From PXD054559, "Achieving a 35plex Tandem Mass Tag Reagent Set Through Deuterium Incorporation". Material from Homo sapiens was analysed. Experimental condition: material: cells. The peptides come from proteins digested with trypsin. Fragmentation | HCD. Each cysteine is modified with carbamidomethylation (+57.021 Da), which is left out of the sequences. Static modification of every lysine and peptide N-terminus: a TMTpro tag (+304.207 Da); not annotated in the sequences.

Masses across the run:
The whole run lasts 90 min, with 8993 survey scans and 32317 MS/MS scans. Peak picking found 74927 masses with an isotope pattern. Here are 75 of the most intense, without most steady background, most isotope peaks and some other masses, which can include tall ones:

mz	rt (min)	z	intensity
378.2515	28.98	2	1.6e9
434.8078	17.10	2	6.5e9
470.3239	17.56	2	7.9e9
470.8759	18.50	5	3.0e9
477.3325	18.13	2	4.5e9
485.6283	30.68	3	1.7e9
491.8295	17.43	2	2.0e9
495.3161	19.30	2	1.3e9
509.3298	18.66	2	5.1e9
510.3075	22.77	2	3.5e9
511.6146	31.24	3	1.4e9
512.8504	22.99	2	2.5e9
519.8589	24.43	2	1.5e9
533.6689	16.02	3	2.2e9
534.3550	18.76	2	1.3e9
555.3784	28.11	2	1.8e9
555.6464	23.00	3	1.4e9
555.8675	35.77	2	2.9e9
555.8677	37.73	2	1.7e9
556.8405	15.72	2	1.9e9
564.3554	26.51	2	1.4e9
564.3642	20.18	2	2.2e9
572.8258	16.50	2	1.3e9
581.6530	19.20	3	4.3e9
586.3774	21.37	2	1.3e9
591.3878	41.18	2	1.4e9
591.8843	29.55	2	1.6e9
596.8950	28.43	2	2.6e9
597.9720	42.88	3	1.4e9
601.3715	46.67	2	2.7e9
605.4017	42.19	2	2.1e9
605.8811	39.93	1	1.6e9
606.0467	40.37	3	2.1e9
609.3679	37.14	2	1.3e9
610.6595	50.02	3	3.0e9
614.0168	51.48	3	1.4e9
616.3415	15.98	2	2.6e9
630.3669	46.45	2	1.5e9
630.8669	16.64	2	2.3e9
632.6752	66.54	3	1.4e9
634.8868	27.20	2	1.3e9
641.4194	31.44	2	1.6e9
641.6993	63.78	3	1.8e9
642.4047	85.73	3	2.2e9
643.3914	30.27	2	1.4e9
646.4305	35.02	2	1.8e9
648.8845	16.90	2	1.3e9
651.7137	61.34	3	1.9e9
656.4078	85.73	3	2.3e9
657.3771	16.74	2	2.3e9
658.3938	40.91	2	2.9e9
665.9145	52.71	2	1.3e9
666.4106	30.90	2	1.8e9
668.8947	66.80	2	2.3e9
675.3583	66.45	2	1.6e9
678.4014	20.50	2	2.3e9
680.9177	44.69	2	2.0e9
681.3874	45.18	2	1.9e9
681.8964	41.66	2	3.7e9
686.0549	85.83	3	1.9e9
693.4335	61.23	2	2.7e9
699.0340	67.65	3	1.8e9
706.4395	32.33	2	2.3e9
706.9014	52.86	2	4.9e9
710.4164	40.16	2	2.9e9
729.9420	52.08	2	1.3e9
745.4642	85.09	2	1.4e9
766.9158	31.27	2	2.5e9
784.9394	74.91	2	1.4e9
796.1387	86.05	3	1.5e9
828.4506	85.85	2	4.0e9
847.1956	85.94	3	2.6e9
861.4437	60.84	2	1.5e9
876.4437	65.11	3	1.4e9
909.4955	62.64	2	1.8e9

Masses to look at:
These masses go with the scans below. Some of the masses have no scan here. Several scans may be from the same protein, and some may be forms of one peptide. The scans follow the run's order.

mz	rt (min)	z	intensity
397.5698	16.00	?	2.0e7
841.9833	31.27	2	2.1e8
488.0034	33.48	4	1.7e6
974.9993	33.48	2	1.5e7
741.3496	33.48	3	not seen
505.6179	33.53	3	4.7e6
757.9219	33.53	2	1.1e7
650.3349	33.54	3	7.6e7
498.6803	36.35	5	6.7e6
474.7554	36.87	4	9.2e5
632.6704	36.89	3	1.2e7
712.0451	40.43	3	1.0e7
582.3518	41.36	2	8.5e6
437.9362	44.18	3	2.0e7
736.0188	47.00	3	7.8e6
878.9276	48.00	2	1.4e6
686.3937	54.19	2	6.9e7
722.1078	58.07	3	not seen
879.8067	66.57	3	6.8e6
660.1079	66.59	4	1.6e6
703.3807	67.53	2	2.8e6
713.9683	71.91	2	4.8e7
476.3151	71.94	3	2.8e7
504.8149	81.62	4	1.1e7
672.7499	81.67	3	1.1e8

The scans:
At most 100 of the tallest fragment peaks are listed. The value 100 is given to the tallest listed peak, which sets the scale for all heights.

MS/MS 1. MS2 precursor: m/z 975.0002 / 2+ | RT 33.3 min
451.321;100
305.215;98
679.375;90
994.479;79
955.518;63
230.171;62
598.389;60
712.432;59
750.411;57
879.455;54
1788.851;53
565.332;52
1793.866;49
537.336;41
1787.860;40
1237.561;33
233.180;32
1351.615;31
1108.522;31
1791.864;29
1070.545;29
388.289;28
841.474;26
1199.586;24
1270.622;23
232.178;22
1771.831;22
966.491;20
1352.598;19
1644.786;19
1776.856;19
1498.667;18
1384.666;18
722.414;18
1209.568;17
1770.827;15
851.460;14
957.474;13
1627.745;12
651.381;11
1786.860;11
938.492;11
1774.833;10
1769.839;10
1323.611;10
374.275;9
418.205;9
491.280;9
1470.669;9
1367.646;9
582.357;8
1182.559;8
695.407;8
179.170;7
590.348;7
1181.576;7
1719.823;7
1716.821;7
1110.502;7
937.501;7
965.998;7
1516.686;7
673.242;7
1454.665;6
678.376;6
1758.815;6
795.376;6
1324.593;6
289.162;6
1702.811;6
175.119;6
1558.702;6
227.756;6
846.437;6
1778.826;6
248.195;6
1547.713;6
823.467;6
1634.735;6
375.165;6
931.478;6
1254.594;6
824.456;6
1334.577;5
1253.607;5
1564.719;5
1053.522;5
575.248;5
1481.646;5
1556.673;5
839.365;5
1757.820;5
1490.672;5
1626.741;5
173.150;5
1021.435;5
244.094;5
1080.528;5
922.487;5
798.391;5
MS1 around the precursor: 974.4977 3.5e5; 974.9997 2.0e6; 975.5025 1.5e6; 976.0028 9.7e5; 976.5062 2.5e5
Potential peptides: {"PYNAEDNENFK": "99%"}
From: CXXC motif containing zinc binding protein (CZIB, Q9NWV4)
Identified fragments: {"244.094": "int NE", "305.215": "intact tag", "374.275": "a1", "451.321": "y1", "537.336": "a2", "565.332": "b2", "598.389": "y2", "651.381": "a3", "679.375": "b3", "695.407": "y3-NH3", "712.432": "y3", "722.414": "a4", "750.411": "b4", "823.467": "y4-H2O", "841.474": "y4", "851.460": "a5", "879.455": "b5", "937.501": "y5-H2O", "938.492": "y5-NH3", "955.518": "y5", "965.998": "precursor-H2O^2+", "966.491": "precursor-NH3^2+", "994.479": "b6", "1053.522": "y6-NH3", "1070.545": "y6", "1080.528": "a7", "1108.522": "b7", "1181.576": "y7-H2O", "1182.559": "y7-NH3", "1199.586": "y7", "1209.568": "a8", "1237.561": "b8", "1253.607": "y8-NH3", "1270.622": "y8", "1323.611": "a9", "1334.577": "b9-NH3", "1351.615": "b9", "1367.646": "y9-NH3", "1384.666": "y9", "1481.646": "b10-NH3", "1498.667": "b10"}

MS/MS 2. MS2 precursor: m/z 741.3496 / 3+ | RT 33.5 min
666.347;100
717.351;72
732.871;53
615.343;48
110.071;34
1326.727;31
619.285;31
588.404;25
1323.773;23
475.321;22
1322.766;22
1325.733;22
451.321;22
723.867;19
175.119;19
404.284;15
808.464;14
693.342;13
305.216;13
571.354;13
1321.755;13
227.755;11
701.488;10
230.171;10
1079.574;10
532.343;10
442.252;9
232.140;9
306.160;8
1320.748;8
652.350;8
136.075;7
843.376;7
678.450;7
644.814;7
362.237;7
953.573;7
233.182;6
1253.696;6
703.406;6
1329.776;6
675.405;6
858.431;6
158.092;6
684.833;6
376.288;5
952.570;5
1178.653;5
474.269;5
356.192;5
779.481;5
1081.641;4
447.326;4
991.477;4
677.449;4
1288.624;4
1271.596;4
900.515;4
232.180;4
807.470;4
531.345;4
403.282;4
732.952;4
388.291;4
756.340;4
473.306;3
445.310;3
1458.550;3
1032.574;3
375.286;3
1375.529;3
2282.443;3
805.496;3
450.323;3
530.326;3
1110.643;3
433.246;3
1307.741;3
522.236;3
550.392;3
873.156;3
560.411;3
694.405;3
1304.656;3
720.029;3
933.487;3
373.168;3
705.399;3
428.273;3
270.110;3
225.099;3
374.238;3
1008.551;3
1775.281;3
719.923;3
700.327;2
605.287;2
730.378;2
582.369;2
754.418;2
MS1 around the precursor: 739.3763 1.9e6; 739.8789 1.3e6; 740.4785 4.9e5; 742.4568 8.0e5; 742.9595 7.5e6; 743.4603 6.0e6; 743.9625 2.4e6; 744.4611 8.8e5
Potential peptides: {"GIIIM(+15.99)GEDDDSHPSEMR": "99%"}
From: PITH domain-containing protein 1 (PITHD1, Q9GZP4)
Identified fragments: {"110.071": "imm. H", "158.092": "y1-NH3", "175.119": "y1", "305.216": "intact tag", "306.160": "y2", "362.237": "b1", "447.326": "a2", "475.321": "b2", "522.236": "y4", "560.411": "a3", "588.404": "b3", "619.285": "y5", "701.488": "b4", "756.340": "y6", "843.376": "y7"}

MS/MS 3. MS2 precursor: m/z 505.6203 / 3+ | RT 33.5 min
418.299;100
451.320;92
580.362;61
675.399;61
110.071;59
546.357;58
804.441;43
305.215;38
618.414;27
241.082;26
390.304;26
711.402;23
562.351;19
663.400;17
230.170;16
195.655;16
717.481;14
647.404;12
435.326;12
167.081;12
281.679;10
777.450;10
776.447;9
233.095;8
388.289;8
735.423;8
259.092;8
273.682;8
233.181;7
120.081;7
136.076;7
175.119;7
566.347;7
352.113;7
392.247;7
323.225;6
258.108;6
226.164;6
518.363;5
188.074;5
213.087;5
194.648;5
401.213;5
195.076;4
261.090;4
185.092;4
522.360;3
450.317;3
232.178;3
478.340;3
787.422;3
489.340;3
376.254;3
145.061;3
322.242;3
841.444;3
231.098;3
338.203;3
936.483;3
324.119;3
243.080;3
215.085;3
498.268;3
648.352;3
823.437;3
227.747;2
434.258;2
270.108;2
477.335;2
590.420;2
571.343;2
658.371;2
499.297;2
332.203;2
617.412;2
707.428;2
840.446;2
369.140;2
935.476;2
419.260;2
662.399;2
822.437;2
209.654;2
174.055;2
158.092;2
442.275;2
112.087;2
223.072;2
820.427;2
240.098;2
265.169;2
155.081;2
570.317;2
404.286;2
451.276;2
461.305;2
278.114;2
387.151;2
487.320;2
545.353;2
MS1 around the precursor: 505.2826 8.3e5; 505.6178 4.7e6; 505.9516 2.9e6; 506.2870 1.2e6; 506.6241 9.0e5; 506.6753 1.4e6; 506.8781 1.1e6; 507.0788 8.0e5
Potential peptides: {"IQEEMEK": "98%"}
From: Unconventional myosin-VI (MYO6, Q9UM54)
Identified fragments: {"226.164": "y1^2+", "231.098": "int EE-CO", "233.095": "int EM-CO", "240.098": "int QE-H2O", "241.082": "int EE-H2O", "243.080": "int EM-H2O", "258.108": "int QE", "259.092": "int EE", "261.090": "int EM", "281.679": "y2-H2O^2+", "305.215": "intact tag", "369.140": "int QEE-H2O", "387.151": "int QEE", "390.304": "a1", "418.299": "b1", "451.320": "y1", "518.363": "a2", "546.357": "b2", "562.351": "y2-H2O", "580.362": "y2", "647.404": "a3", "658.371": "b3-NH3", "675.399": "b3", "711.402": "y3", "776.447": "a4", "787.422": "b4-NH3", "804.441": "b4", "822.437": "y4-H2O", "840.446": "y4", "935.476": "b5"}

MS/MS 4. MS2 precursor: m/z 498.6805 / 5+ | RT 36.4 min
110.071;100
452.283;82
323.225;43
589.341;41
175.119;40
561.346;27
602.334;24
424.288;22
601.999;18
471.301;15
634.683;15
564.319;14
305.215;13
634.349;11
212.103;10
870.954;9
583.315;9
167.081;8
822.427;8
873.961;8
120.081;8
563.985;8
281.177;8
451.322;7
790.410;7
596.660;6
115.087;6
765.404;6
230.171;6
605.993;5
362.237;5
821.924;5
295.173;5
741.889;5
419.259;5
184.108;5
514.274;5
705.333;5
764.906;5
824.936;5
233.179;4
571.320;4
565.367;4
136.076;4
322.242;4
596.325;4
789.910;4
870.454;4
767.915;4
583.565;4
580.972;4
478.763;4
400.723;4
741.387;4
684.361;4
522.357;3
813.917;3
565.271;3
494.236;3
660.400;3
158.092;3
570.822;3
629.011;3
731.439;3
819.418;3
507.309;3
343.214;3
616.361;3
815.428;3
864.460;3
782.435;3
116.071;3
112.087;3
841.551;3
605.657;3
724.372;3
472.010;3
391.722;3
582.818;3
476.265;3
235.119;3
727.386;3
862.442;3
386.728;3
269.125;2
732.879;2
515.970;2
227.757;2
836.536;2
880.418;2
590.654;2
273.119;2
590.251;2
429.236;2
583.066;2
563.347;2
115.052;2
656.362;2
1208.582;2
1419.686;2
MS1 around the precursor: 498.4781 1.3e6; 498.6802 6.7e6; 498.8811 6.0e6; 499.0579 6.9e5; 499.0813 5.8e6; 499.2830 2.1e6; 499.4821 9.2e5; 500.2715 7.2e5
Potential peptides: unidentified

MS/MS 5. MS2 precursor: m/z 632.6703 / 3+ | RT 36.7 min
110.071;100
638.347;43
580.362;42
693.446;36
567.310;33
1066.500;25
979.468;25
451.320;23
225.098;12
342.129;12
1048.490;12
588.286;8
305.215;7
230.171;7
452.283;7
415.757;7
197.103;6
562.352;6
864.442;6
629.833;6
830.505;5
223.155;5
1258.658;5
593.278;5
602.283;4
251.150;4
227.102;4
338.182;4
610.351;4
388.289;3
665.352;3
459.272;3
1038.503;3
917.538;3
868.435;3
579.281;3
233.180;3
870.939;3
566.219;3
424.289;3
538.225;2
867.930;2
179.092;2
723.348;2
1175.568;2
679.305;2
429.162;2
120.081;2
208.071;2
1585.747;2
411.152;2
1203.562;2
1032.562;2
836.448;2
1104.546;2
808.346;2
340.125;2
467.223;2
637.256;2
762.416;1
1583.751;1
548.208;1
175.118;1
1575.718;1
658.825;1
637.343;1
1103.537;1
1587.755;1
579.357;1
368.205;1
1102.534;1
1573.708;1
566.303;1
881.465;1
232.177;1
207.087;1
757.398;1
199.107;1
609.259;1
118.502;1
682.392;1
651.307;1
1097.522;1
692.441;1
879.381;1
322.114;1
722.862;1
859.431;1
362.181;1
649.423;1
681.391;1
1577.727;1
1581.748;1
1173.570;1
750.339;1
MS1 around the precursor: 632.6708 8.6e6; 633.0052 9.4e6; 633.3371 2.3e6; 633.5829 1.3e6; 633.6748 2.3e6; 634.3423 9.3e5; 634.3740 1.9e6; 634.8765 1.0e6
Potential peptides: {"FDAPEDSHLEK": "99%"}
From: Succinate dehydrogenase assembly factor 4, mitochondrial (SDHAF4, Q5VUM1)
Identified fragments: {"110.071": "imm. H", "120.081": "imm. F", "197.103": "int SH-CO", "199.107": "int PE-CO", "207.087": "int SH-H2O", "223.155": "int HL-CO", "225.098": "int SH", "227.102": "int PE", "251.150": "int HL", "305.215": "intact tag", "322.114": "int DSH-H2O", "338.182": "int SHL", "340.125": "int DSH", "342.129": "int PED", "415.757": "y4^2+", "424.289": "a1", "429.162": "int PEDS", "451.320": "y1", "452.283": "b1", "459.272": "y5^2+", "467.223": "int SHLE", "562.352": "y2-H2O", "566.219": "int PEDSH", "567.310": "b2", "580.362": "y2", "593.278": "b8-H2O^2+", "602.283": "b8^2+", "610.351": "a3", "629.833": "y8^2+", "638.347": "b3", "658.825": "b9^2+", "665.352": "y9^2+", "679.305": "int PEDSHL", "693.446": "y3", "722.862": "y10^2+", "723.348": "b10^2+", "830.505": "y4", "836.448": "a5", "864.442": "b5", "917.538": "y5", "979.468": "b6", "1032.562": "y6", "1038.503": "a7", "1048.490": "b7-H2O", "1066.500": "b7", "1175.568": "a8", "1203.562": "b8", "1258.658": "y8"}

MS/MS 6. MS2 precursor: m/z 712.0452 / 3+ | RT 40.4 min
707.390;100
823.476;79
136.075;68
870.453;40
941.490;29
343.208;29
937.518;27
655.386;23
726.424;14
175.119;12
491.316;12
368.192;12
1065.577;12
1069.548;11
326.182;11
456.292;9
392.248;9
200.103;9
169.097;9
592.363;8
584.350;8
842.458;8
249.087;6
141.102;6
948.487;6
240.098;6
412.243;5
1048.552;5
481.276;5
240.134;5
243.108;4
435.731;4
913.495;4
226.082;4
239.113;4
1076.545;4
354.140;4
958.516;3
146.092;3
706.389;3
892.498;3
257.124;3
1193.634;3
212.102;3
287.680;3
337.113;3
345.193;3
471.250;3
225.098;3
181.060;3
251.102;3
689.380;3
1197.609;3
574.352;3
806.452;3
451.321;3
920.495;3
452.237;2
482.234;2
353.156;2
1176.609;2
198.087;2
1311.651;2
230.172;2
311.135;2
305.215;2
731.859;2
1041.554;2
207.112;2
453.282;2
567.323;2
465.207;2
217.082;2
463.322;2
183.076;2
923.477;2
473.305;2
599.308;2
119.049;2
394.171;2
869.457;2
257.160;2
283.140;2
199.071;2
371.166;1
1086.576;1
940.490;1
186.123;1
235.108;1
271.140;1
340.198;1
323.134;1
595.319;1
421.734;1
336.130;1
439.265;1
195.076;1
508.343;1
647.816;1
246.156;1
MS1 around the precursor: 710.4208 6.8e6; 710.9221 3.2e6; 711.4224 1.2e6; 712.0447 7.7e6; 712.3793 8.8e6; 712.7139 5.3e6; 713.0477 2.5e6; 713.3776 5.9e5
Potential peptides: {"SVTDYAQQNPAAQIPAR": "99%"}
From: a variant or close relative of Unconventional myosin-VI (MYO6, Q9UM54)
Identified fragments: {"136.075": "imm. Y", "141.102": "int PA-CO", "169.097": "int PA", "175.119": "y1", "199.071": "int TD-H2O", "200.103": "int AQ", "207.112": "int YA-CO", "212.102": "int NP", "217.082": "int TD", "235.108": "int YA", "240.134": "int PAA", "243.108": "int QN", "246.156": "y2", "257.124": "int QQ", "271.140": "int AAQ", "283.140": "int NPA", "305.215": "intact tag", "326.182": "y3-NH3", "343.208": "y3", "368.192": "int PAAQ", "371.166": "int QQN", "392.248": "b1", "412.243": "y8^2+", "439.265": "y4-NH3", "456.292": "y4", "463.322": "a2", "473.305": "b2-H2O", "481.276": "int PAAQI", "491.316": "b2", "567.323": "y5-NH3", "574.352": "b3-H2O", "584.350": "y5", "592.363": "b3", "655.386": "y6", "689.380": "b4-H2O", "707.390": "b4", "726.424": "y7", "806.452": "y8-NH3", "823.476": "y8", "842.458": "a5", "870.453": "b5", "913.495": "a6", "920.495": "y9-NH3", "923.477": "b6-H2O", "937.518": "y9", "941.490": "b6", "1041.554": "a7", "1048.552": "y10-NH3", "1065.577": "y10", "1069.548": "b7", "1176.609": "y11-NH3", "1193.634": "y11", "1197.609": "b8", "1311.651": "b9"}

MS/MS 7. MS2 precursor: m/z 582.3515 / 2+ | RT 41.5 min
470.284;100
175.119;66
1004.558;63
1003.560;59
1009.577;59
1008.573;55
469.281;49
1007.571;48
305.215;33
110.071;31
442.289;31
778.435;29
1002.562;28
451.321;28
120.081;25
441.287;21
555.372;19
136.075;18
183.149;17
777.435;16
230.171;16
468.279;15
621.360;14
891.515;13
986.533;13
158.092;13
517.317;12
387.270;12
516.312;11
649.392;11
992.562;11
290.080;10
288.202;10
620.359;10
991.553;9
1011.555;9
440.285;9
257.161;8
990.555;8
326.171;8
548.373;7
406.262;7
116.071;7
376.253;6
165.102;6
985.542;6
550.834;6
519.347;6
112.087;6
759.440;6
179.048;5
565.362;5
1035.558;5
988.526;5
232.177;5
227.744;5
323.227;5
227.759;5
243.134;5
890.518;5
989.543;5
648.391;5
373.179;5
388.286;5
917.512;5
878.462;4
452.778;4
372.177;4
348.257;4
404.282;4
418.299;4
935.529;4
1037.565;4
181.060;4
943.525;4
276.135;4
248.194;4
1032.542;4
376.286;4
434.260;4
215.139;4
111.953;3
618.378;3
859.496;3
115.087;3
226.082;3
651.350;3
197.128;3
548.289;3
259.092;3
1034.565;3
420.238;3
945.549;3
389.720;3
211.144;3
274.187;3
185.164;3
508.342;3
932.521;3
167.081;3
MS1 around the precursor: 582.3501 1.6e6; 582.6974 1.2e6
Potential peptides: {"TLEEIVR": "90%"}
From: Type II inositol 1,4,5-trisphosphate 5-phosphatase (INPP5B, P32019)
Identified fragments: {"112.087": "imm. R-NH3", "158.092": "y1-NH3", "175.119": "y1", "257.161": "y2-NH3", "274.187": "y2", "305.215": "intact tag", "387.270": "y3", "406.262": "b1", "516.312": "y4", "519.347": "b2", "648.391": "b3", "777.435": "b4", "890.518": "b5"}

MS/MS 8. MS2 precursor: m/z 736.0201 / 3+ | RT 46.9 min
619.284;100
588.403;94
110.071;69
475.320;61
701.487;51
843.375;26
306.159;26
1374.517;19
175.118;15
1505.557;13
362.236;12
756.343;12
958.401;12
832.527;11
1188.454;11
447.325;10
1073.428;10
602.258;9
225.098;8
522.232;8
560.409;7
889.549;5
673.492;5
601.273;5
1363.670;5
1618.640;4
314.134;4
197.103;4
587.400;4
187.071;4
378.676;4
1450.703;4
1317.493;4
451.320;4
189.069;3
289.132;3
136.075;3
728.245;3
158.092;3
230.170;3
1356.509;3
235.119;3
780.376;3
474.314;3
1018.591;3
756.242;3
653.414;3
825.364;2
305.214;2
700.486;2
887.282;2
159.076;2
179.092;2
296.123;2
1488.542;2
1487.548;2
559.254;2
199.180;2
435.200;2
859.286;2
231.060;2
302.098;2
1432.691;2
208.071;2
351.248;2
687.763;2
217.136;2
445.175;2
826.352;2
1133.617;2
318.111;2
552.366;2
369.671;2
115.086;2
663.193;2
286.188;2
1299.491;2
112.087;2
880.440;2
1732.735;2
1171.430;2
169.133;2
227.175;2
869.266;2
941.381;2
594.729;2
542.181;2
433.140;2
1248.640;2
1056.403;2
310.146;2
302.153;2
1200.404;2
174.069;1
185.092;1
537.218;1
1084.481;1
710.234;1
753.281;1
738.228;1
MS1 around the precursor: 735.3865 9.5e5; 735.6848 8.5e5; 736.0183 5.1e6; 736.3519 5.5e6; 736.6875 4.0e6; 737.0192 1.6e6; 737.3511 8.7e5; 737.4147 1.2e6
Relative to scan 2, the neutral mass is about 15.99 Da lighter. The peaks in common include scan 2's b3, b4, y1, y2, y4, y5, y6 and y7.
Potential peptides: {"GIIIMGEDDDSHPSEMR": "99%"}
From: PITH domain-containing protein 1 (PITHD1, Q9GZP4)
Identified fragments: {"110.071": "imm. H", "112.087": "imm. R-NH3", "158.092": "y1-NH3", "159.076": "int GE-CO", "175.118": "y1", "185.092": "int PS", "187.071": "int GE", "189.069": "int MG", "197.103": "int SH-CO", "199.180": "int II-CO", "225.098": "int SH", "227.175": "int II", "231.060": "int DD", "235.119": "int HP", "289.132": "y2-NH3", "296.123": "int PSE-H2O", "302.098": "int GED", "302.153": "int IMG", "305.214": "intact tag", "306.159": "y2", "310.146": "y5^2+", "314.134": "int PSE", "318.111": "int MGE", "362.236": "b1", "369.671": "y6-H2O^2+", "378.676": "y6^2+", "433.140": "int MGED", "435.200": "y3", "445.175": "int PSEM", "447.325": "a2", "475.320": "b2", "522.232": "y4", "537.218": "y9^2+", "560.409": "a3", "588.403": "b3", "594.729": "y10^2+", "601.273": "y5-H2O", "602.258": "y5-NH3", "619.284": "y5", "673.492": "a4", "687.763": "y12^2+", "701.487": "b4", "753.281": "y13^2+", "756.343": "y6", "825.364": "y7-H2O", "826.352": "y7-NH3", "832.527": "b5", "843.375": "y7", "889.549": "b6", "941.381": "y8-NH3", "958.401": "y8", "1018.591": "b7", "1056.403": "y9-NH3", "1073.428": "y9", "1133.617": "b8", "1171.430": "y10-NH3", "1188.454": "y10", "1248.640": "b9", "1299.491": "y11-H2O", "1317.493": "y11", "1356.509": "y12-H2O", "1363.670": "b10", "1374.517": "y12", "1432.691": "b11-H2O", "1450.703": "b11", "1487.548": "y13-H2O", "1488.542": "y13-NH3", "1505.557": "y13", "1618.640": "y14"}

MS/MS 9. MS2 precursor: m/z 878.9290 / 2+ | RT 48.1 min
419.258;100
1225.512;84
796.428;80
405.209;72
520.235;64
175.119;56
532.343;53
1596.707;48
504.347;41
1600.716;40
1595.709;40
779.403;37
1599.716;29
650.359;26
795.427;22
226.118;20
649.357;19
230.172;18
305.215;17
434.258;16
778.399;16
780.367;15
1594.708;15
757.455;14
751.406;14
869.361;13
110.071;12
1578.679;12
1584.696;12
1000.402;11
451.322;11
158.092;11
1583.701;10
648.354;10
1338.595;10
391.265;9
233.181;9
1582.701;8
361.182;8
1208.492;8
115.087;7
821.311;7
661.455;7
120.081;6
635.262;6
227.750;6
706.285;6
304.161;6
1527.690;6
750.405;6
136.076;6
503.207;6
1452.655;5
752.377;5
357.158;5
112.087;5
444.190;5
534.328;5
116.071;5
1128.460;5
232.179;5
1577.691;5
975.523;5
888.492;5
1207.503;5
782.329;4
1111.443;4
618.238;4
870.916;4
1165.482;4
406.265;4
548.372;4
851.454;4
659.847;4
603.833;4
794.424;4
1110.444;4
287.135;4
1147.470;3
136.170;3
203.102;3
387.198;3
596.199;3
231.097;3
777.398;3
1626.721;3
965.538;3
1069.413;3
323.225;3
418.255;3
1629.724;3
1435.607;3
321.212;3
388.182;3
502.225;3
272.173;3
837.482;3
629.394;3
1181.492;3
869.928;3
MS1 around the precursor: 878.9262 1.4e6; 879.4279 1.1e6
Potential peptides: {"NIPQMSFDDTER": "99%"}
From: PITH domain-containing protein 1 (PITHD1, Q9GZP4)
Identified fragments: {"112.087": "imm. R-NH3", "120.081": "imm. F", "158.092": "y1-NH3", "175.119": "y1", "203.102": "int TE-CO", "226.118": "int PQ", "231.097": "int TE", "287.135": "y2-NH3", "304.161": "y2", "305.215": "intact tag", "357.158": "int PQM", "387.198": "y3-H2O", "388.182": "y3-NH3", "391.265": "a1", "405.209": "y3", "419.258": "b1", "444.190": "int PQMS", "502.225": "y4-H2O", "503.207": "y4-NH3", "504.347": "a2", "520.235": "y4", "532.343": "b2", "618.238": "y5-NH3", "629.394": "b3", "635.262": "y5", "706.285": "int PQMSFD", "757.455": "b4", "782.329": "y6", "869.361": "y7", "869.928": "precursor-H2O^2+", "888.492": "b5", "975.523": "b6", "1000.402": "y8", "1110.444": "y9-H2O", "1111.443": "y9-NH3", "1128.460": "y9", "1207.503": "y10-H2O", "1208.492": "y10-NH3", "1225.512": "y10", "1338.595": "y11"}

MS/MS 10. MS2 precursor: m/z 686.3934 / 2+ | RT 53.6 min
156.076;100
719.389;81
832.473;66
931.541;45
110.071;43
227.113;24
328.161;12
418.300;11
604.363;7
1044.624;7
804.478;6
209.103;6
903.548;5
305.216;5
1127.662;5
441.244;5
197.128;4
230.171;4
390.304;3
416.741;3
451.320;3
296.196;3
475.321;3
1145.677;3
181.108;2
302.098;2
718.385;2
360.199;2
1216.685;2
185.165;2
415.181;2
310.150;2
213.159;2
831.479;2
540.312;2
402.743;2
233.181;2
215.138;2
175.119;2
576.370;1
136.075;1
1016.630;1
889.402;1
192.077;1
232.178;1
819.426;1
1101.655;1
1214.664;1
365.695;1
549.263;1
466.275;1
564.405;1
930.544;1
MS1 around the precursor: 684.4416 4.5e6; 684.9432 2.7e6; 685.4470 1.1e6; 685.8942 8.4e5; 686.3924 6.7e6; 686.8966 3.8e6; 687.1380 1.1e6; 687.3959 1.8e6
Potential peptides: {"LGEDIVITAH": "99%"}
From: Acyl-coenzyme A thioesterase 13 (ACOT13, Q9NPJ3)
Identified fragments: {"110.071": "imm. H", "156.076": "y1", "185.165": "int IV-CO", "197.128": "int IT-H2O", "209.103": "y2-H2O", "213.159": "int IV", "215.138": "int IT", "227.113": "y2", "302.098": "int GED", "305.216": "intact tag", "310.150": "y3-H2O", "328.161": "y3", "390.304": "a1", "415.181": "int GEDI", "418.300": "b1", "441.244": "y4", "475.321": "b2", "540.312": "y5", "576.370": "a3", "604.363": "b3", "719.389": "b4", "804.478": "a5", "832.473": "b5", "903.548": "a6", "931.541": "b6", "1016.630": "a7", "1044.624": "b7", "1127.662": "b8-H2O", "1145.677": "b8"}

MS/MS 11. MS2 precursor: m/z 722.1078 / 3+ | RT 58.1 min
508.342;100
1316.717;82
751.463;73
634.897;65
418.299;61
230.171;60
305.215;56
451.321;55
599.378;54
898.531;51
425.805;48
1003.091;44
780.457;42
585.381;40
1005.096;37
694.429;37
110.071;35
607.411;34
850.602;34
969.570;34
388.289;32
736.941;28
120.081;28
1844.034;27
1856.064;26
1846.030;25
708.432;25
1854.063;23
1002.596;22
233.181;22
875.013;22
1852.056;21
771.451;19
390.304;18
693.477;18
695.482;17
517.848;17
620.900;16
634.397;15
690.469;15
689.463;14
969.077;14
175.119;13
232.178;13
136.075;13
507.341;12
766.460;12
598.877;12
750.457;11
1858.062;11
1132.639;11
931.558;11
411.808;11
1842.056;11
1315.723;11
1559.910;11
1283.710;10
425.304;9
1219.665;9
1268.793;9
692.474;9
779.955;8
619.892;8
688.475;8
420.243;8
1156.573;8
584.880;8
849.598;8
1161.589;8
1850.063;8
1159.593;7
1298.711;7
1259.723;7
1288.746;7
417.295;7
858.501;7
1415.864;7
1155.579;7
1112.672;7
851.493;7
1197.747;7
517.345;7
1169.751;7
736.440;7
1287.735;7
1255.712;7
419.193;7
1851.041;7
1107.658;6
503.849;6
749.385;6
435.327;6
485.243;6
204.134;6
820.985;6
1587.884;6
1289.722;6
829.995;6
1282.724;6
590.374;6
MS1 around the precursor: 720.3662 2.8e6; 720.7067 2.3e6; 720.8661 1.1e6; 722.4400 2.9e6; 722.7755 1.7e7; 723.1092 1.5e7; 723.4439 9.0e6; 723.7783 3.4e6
Potential peptides: {"IKYRAEACIK": "50%"}
From: Unconventional myosin-VI (MYO6, Q9UM54), if the peptide is right
Identified fragments: {"136.075": "imm. Y", "305.215": "intact tag", "390.304": "a1", "417.295": "b2-NH3^2+", "418.299": "b1", "425.805": "b2^2+", "451.321": "y1", "507.341": "b3^2+", "585.381": "b4^2+", "620.900": "b5^2+", "850.602": "b2", "1169.751": "b4"}

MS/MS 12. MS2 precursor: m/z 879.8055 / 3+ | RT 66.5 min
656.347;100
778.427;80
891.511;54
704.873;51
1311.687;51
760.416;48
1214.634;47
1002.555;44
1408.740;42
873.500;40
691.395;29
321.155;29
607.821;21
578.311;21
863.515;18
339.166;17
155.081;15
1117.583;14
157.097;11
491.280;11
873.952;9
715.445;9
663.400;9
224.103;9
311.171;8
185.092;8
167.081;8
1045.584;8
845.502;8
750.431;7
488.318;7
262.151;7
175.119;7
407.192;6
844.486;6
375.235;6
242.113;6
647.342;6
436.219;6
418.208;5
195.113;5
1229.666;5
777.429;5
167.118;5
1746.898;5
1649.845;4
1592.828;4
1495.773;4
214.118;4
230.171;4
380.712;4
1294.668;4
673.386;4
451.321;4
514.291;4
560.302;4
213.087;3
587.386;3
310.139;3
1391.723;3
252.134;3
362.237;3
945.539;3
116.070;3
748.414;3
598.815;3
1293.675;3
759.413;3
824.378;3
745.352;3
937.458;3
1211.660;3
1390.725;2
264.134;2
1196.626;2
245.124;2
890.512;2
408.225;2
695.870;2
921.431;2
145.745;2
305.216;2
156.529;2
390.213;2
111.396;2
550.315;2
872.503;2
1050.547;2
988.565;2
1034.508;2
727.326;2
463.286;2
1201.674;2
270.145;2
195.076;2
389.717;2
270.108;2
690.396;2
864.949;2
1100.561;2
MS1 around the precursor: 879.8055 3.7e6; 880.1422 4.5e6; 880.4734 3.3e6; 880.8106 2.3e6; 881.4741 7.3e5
Potential peptides: {"GESLSLPGPSPPPDGTEQVIISR": "99%"}
From: Protein Niban 1 (NIBAN1, Q9BZQ8)
Identified fragments: {"155.081": "int PG", "157.097": "int PS-CO", "167.081": "int PS-H2O", "167.118": "int PP-CO", "175.119": "y1", "185.092": "int PS", "195.113": "int PP", "213.087": "int PD", "224.103": "int GPS-H2O", "242.113": "int GPS", "245.124": "y2-NH3", "252.134": "int PGP", "262.151": "y2", "270.108": "int PDG", "305.216": "intact tag", "310.139": "int PPD", "339.166": "int PGPS", "362.237": "b1", "375.235": "y3", "407.192": "int PPPD", "436.219": "int PGPSP", "463.286": "a2", "488.318": "y4", "491.280": "b2", "550.315": "a3", "560.302": "b3-H2O", "578.311": "b3", "587.386": "y5", "598.815": "y11-H2O^2+", "607.821": "y11^2+", "647.342": "y12-H2O^2+", "656.347": "y12^2+", "663.400": "a4", "673.386": "b4-H2O", "691.395": "b4", "695.870": "y13-H2O^2+", "704.873": "y13^2+", "715.445": "y6", "750.431": "a5", "760.416": "b5-H2O", "778.427": "b5", "844.486": "y7", "863.515": "a6", "864.949": "y17-H2O^2+", "873.500": "b6-H2O", "873.952": "y17^2+", "891.511": "b6", "945.539": "y8", "988.565": "b7", "1002.555": "y9", "1045.584": "b8", "1100.561": "y10-NH3", "1117.583": "y10", "1196.626": "y11-H2O", "1201.674": "a10", "1211.660": "b10-H2O", "1214.634": "y11", "1229.666": "b10", "1293.675": "y12-H2O", "1294.668": "y12-NH3", "1311.687": "y12", "1390.725": "y13-H2O", "1391.723": "y13-NH3", "1408.740": "y13", "1495.773": "y14", "1592.828": "y15", "1649.845": "y16", "1746.898": "y17"}

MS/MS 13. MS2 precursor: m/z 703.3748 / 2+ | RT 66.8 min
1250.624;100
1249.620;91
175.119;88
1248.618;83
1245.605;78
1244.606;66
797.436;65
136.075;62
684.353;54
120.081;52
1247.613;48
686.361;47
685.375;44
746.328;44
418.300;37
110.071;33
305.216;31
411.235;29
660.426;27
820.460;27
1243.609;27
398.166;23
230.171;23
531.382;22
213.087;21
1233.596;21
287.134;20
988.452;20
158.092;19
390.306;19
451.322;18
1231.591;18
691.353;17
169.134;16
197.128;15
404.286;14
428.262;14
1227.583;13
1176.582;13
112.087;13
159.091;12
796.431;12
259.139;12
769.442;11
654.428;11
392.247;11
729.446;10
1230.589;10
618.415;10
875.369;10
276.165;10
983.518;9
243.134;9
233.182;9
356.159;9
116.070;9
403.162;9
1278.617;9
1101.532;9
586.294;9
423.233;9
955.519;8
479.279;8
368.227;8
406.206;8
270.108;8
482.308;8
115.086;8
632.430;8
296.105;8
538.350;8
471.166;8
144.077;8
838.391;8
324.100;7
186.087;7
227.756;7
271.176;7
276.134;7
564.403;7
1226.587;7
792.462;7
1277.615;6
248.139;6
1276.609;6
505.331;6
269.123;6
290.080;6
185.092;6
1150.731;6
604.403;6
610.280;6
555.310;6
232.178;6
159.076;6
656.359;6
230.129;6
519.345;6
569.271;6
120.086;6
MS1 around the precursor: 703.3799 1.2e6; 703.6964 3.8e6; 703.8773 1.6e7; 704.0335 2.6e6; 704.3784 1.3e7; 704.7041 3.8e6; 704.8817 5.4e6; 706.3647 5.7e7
Potential peptides: {"LLECYFTR": "99%"}
From: E3 ubiquitin-protein ligase HUWE1 (HUWE1, Q7Z6Z7)
Identified fragments: {"112.087": "imm. R-NH3", "120.081": "imm. F", "136.075": "imm. Y", "158.092": "y1-NH3", "175.119": "y1", "259.139": "y2-NH3", "276.165": "y2", "305.216": "intact tag", "390.306": "a1", "403.162": "int LEC", "406.206": "y3-NH3", "418.300": "b1", "423.233": "y3", "471.166": "int CYF", "531.382": "b2", "569.271": "y4-NH3", "586.294": "y4", "632.430": "a3", "660.426": "b3", "746.328": "y5", "792.462": "a4", "820.460": "b4", "875.369": "y6", "955.519": "a5", "983.518": "b5", "988.452": "y7"}

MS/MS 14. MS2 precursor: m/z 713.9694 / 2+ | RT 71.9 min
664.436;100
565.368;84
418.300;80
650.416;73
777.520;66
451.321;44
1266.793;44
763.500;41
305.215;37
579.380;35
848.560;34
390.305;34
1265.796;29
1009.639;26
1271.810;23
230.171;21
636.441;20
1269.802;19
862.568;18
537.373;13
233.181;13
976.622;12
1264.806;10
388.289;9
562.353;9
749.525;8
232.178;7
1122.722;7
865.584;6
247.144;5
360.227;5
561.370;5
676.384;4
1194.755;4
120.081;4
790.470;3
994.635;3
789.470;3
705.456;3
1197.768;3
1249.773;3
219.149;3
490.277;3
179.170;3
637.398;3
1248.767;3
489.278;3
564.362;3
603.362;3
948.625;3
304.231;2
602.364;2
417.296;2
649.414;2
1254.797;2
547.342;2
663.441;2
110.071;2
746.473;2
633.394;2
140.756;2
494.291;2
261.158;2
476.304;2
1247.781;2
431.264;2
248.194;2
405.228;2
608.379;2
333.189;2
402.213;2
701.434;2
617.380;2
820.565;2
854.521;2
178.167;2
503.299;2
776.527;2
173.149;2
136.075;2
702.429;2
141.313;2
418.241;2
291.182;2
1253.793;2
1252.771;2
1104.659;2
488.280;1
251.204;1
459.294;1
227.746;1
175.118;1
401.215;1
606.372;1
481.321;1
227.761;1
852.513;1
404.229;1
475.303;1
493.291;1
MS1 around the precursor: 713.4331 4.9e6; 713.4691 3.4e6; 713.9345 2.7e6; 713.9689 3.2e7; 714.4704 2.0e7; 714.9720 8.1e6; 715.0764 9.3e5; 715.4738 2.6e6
Potential peptides: {"LFVIAQK": "99%"}
From: Probable U3 small nucleolar RNA-associated protein 11 (UTP11, Q9Y3A2)
Identified fragments: {"120.081": "imm. F", "219.149": "int FV-CO", "247.144": "int FV", "305.215": "intact tag", "360.227": "int FVI", "390.305": "a1", "418.300": "b1", "431.264": "int FVIA", "451.321": "y1", "537.373": "a2", "561.370": "y2-H2O", "562.353": "y2-NH3", "565.368": "b2", "579.380": "y2", "633.394": "y3-NH3", "636.441": "a3", "650.416": "y3", "664.436": "b3", "705.456": "precursor-NH3^2+", "746.473": "y4-NH3", "749.525": "a4", "763.500": "y4", "777.520": "b4", "820.565": "a5", "848.560": "b5", "862.568": "y5", "948.625": "a6", "976.622": "b6", "1009.639": "y6"}

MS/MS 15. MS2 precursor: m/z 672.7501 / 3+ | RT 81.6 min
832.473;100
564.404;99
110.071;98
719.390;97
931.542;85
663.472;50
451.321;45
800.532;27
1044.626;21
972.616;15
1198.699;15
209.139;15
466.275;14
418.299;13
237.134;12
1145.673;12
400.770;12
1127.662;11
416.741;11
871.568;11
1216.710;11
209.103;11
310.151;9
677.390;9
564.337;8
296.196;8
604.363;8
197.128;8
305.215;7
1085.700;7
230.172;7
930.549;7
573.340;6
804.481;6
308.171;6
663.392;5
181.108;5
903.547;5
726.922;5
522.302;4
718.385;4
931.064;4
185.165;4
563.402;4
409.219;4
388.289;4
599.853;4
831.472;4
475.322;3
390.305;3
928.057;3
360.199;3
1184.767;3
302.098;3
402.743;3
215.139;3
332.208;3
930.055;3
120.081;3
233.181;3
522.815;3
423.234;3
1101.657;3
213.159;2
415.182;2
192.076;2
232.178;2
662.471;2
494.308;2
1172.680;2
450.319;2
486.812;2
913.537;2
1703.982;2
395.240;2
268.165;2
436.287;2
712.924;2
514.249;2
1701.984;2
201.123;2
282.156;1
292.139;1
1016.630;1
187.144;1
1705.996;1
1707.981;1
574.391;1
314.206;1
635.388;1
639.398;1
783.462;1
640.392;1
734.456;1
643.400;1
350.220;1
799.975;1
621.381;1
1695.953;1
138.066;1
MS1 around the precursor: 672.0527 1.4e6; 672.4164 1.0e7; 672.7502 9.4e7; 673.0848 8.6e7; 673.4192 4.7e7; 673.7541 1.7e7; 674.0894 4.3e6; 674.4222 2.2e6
Against scan 10, this peptide measures about 644.46 Da heavier. The peaks in common include that scan's b1, b2, b3, b4, b5, b6, b7 and b8. Shifted by that mass: scan 10's y1 to 800.532 (y4 here), y2 to 871.568 (y5 here), y3 to 972.616 (y6 here), y4 to 1085.700 (y7 here), y5 to 1184.767 (y8 here).
Potential peptides: {"LGEDIVITAHVLK": "99%"}
From: Acyl-coenzyme A thioesterase 13 (ACOT13, Q9NPJ3)
Identified fragments: {"110.071": "imm. H", "181.108": "int AH-CO", "185.165": "int IV-CO", "187.144": "int IT-CO", "197.128": "int IT-H2O", "209.103": "int AH", "209.139": "int HV-CO", "213.159": "int IV", "215.139": "int IT", "237.134": "int HV", "292.139": "int TAH-H2O", "296.196": "int VIT-H2O", "302.098": "int GED", "305.215": "intact tag", "308.171": "int AHV", "310.151": "int TAH", "314.206": "int VIT", "350.220": "int HVL", "390.305": "a1", "400.770": "y4^2+", "409.219": "int TAHV", "415.182": "int GEDI", "418.299": "b1", "423.234": "int ITAH", "436.287": "y5^2+", "451.321": "y1", "475.322": "b2", "486.812": "y6^2+", "564.404": "y2", "604.363": "b3", "663.472": "y3", "677.390": "b10^2+", "719.390": "b4", "726.922": "b11^2+", "783.462": "b12^2+", "799.975": "y12^2+", "800.532": "y4", "804.481": "a5", "832.473": "b5", "871.568": "y5", "903.547": "a6", "913.537": "b6-H2O", "931.542": "b6", "972.616": "y6", "1016.630": "a7", "1044.626": "b7", "1085.700": "y7", "1127.662": "b8-H2O", "1145.673": "b8", "1184.767": "y8", "1198.699": "b9-H2O", "1216.710": "b9"}

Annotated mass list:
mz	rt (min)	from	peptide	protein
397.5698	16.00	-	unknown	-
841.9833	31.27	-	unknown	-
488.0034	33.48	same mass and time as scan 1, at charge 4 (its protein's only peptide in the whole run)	PYNAEDNENFK	CZIB (rests on one peptide)
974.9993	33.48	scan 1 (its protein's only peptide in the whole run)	PYNAEDNENFK	CZIB (rests on one peptide)
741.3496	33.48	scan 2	GIIIM(+15.99)GEDDDSHPSEMR	PITHD1
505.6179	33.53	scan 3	IQEEMEK	MYO6
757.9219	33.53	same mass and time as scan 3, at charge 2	IQEEMEK	MYO6
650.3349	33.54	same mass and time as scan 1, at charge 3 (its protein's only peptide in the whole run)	PYNAEDNENFK	CZIB (rests on one peptide)
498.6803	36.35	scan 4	unknown	-
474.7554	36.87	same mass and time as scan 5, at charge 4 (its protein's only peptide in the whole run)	FDAPEDSHLEK	SDHAF4 (rests on one peptide)
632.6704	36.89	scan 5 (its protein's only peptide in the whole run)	FDAPEDSHLEK	SDHAF4 (rests on one peptide)
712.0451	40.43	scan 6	SVTDYAQQNPAAQIPAR	a variant or close relative of MYO6
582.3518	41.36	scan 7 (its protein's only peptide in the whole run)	TLEEIVR	INPP5B (rests on one peptide)
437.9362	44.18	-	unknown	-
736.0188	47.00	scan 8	GIIIMGEDDDSHPSEMR	PITHD1
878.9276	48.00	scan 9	NIPQMSFDDTER	PITHD1
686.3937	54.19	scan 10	LGEDIVITAH	ACOT13
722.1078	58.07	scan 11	IKYRAEACIK (only a guess)	MYO6, if the peptide is right
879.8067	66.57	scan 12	GESLSLPGPSPPPDGTEQVIISR	NIBAN1
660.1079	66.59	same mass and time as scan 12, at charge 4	GESLSLPGPSPPPDGTEQVIISR	NIBAN1
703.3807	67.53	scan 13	LLECYFTR	HUWE1
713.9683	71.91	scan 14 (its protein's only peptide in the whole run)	LFVIAQK	UTP11 (rests on one peptide)
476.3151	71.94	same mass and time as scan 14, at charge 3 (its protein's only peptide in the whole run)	LFVIAQK	UTP11 (rests on one peptide)
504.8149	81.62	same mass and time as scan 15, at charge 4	LGEDIVITAHVLK	ACOT13
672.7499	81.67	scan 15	LGEDIVITAHVLK	ACOT13

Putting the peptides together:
- Scans 2, 8 and 9: 2 peptides of PITH domain-containing protein 1 (PITHD1, Q9GZP4). These scans cover residues 90-106 and 110-121 of its 211 residues.
- Scans 3 and 6: 2 peptides of Unconventional myosin-VI (MYO6, Q9UM54) or of its close relatives. Scan 11 may belong here too.
- Scans 10 and 15: 2 peptides of Acyl-coenzyme A thioesterase 13 (ACOT13, Q9NPJ3). These scans cover residues 96-108 of its 140 residues.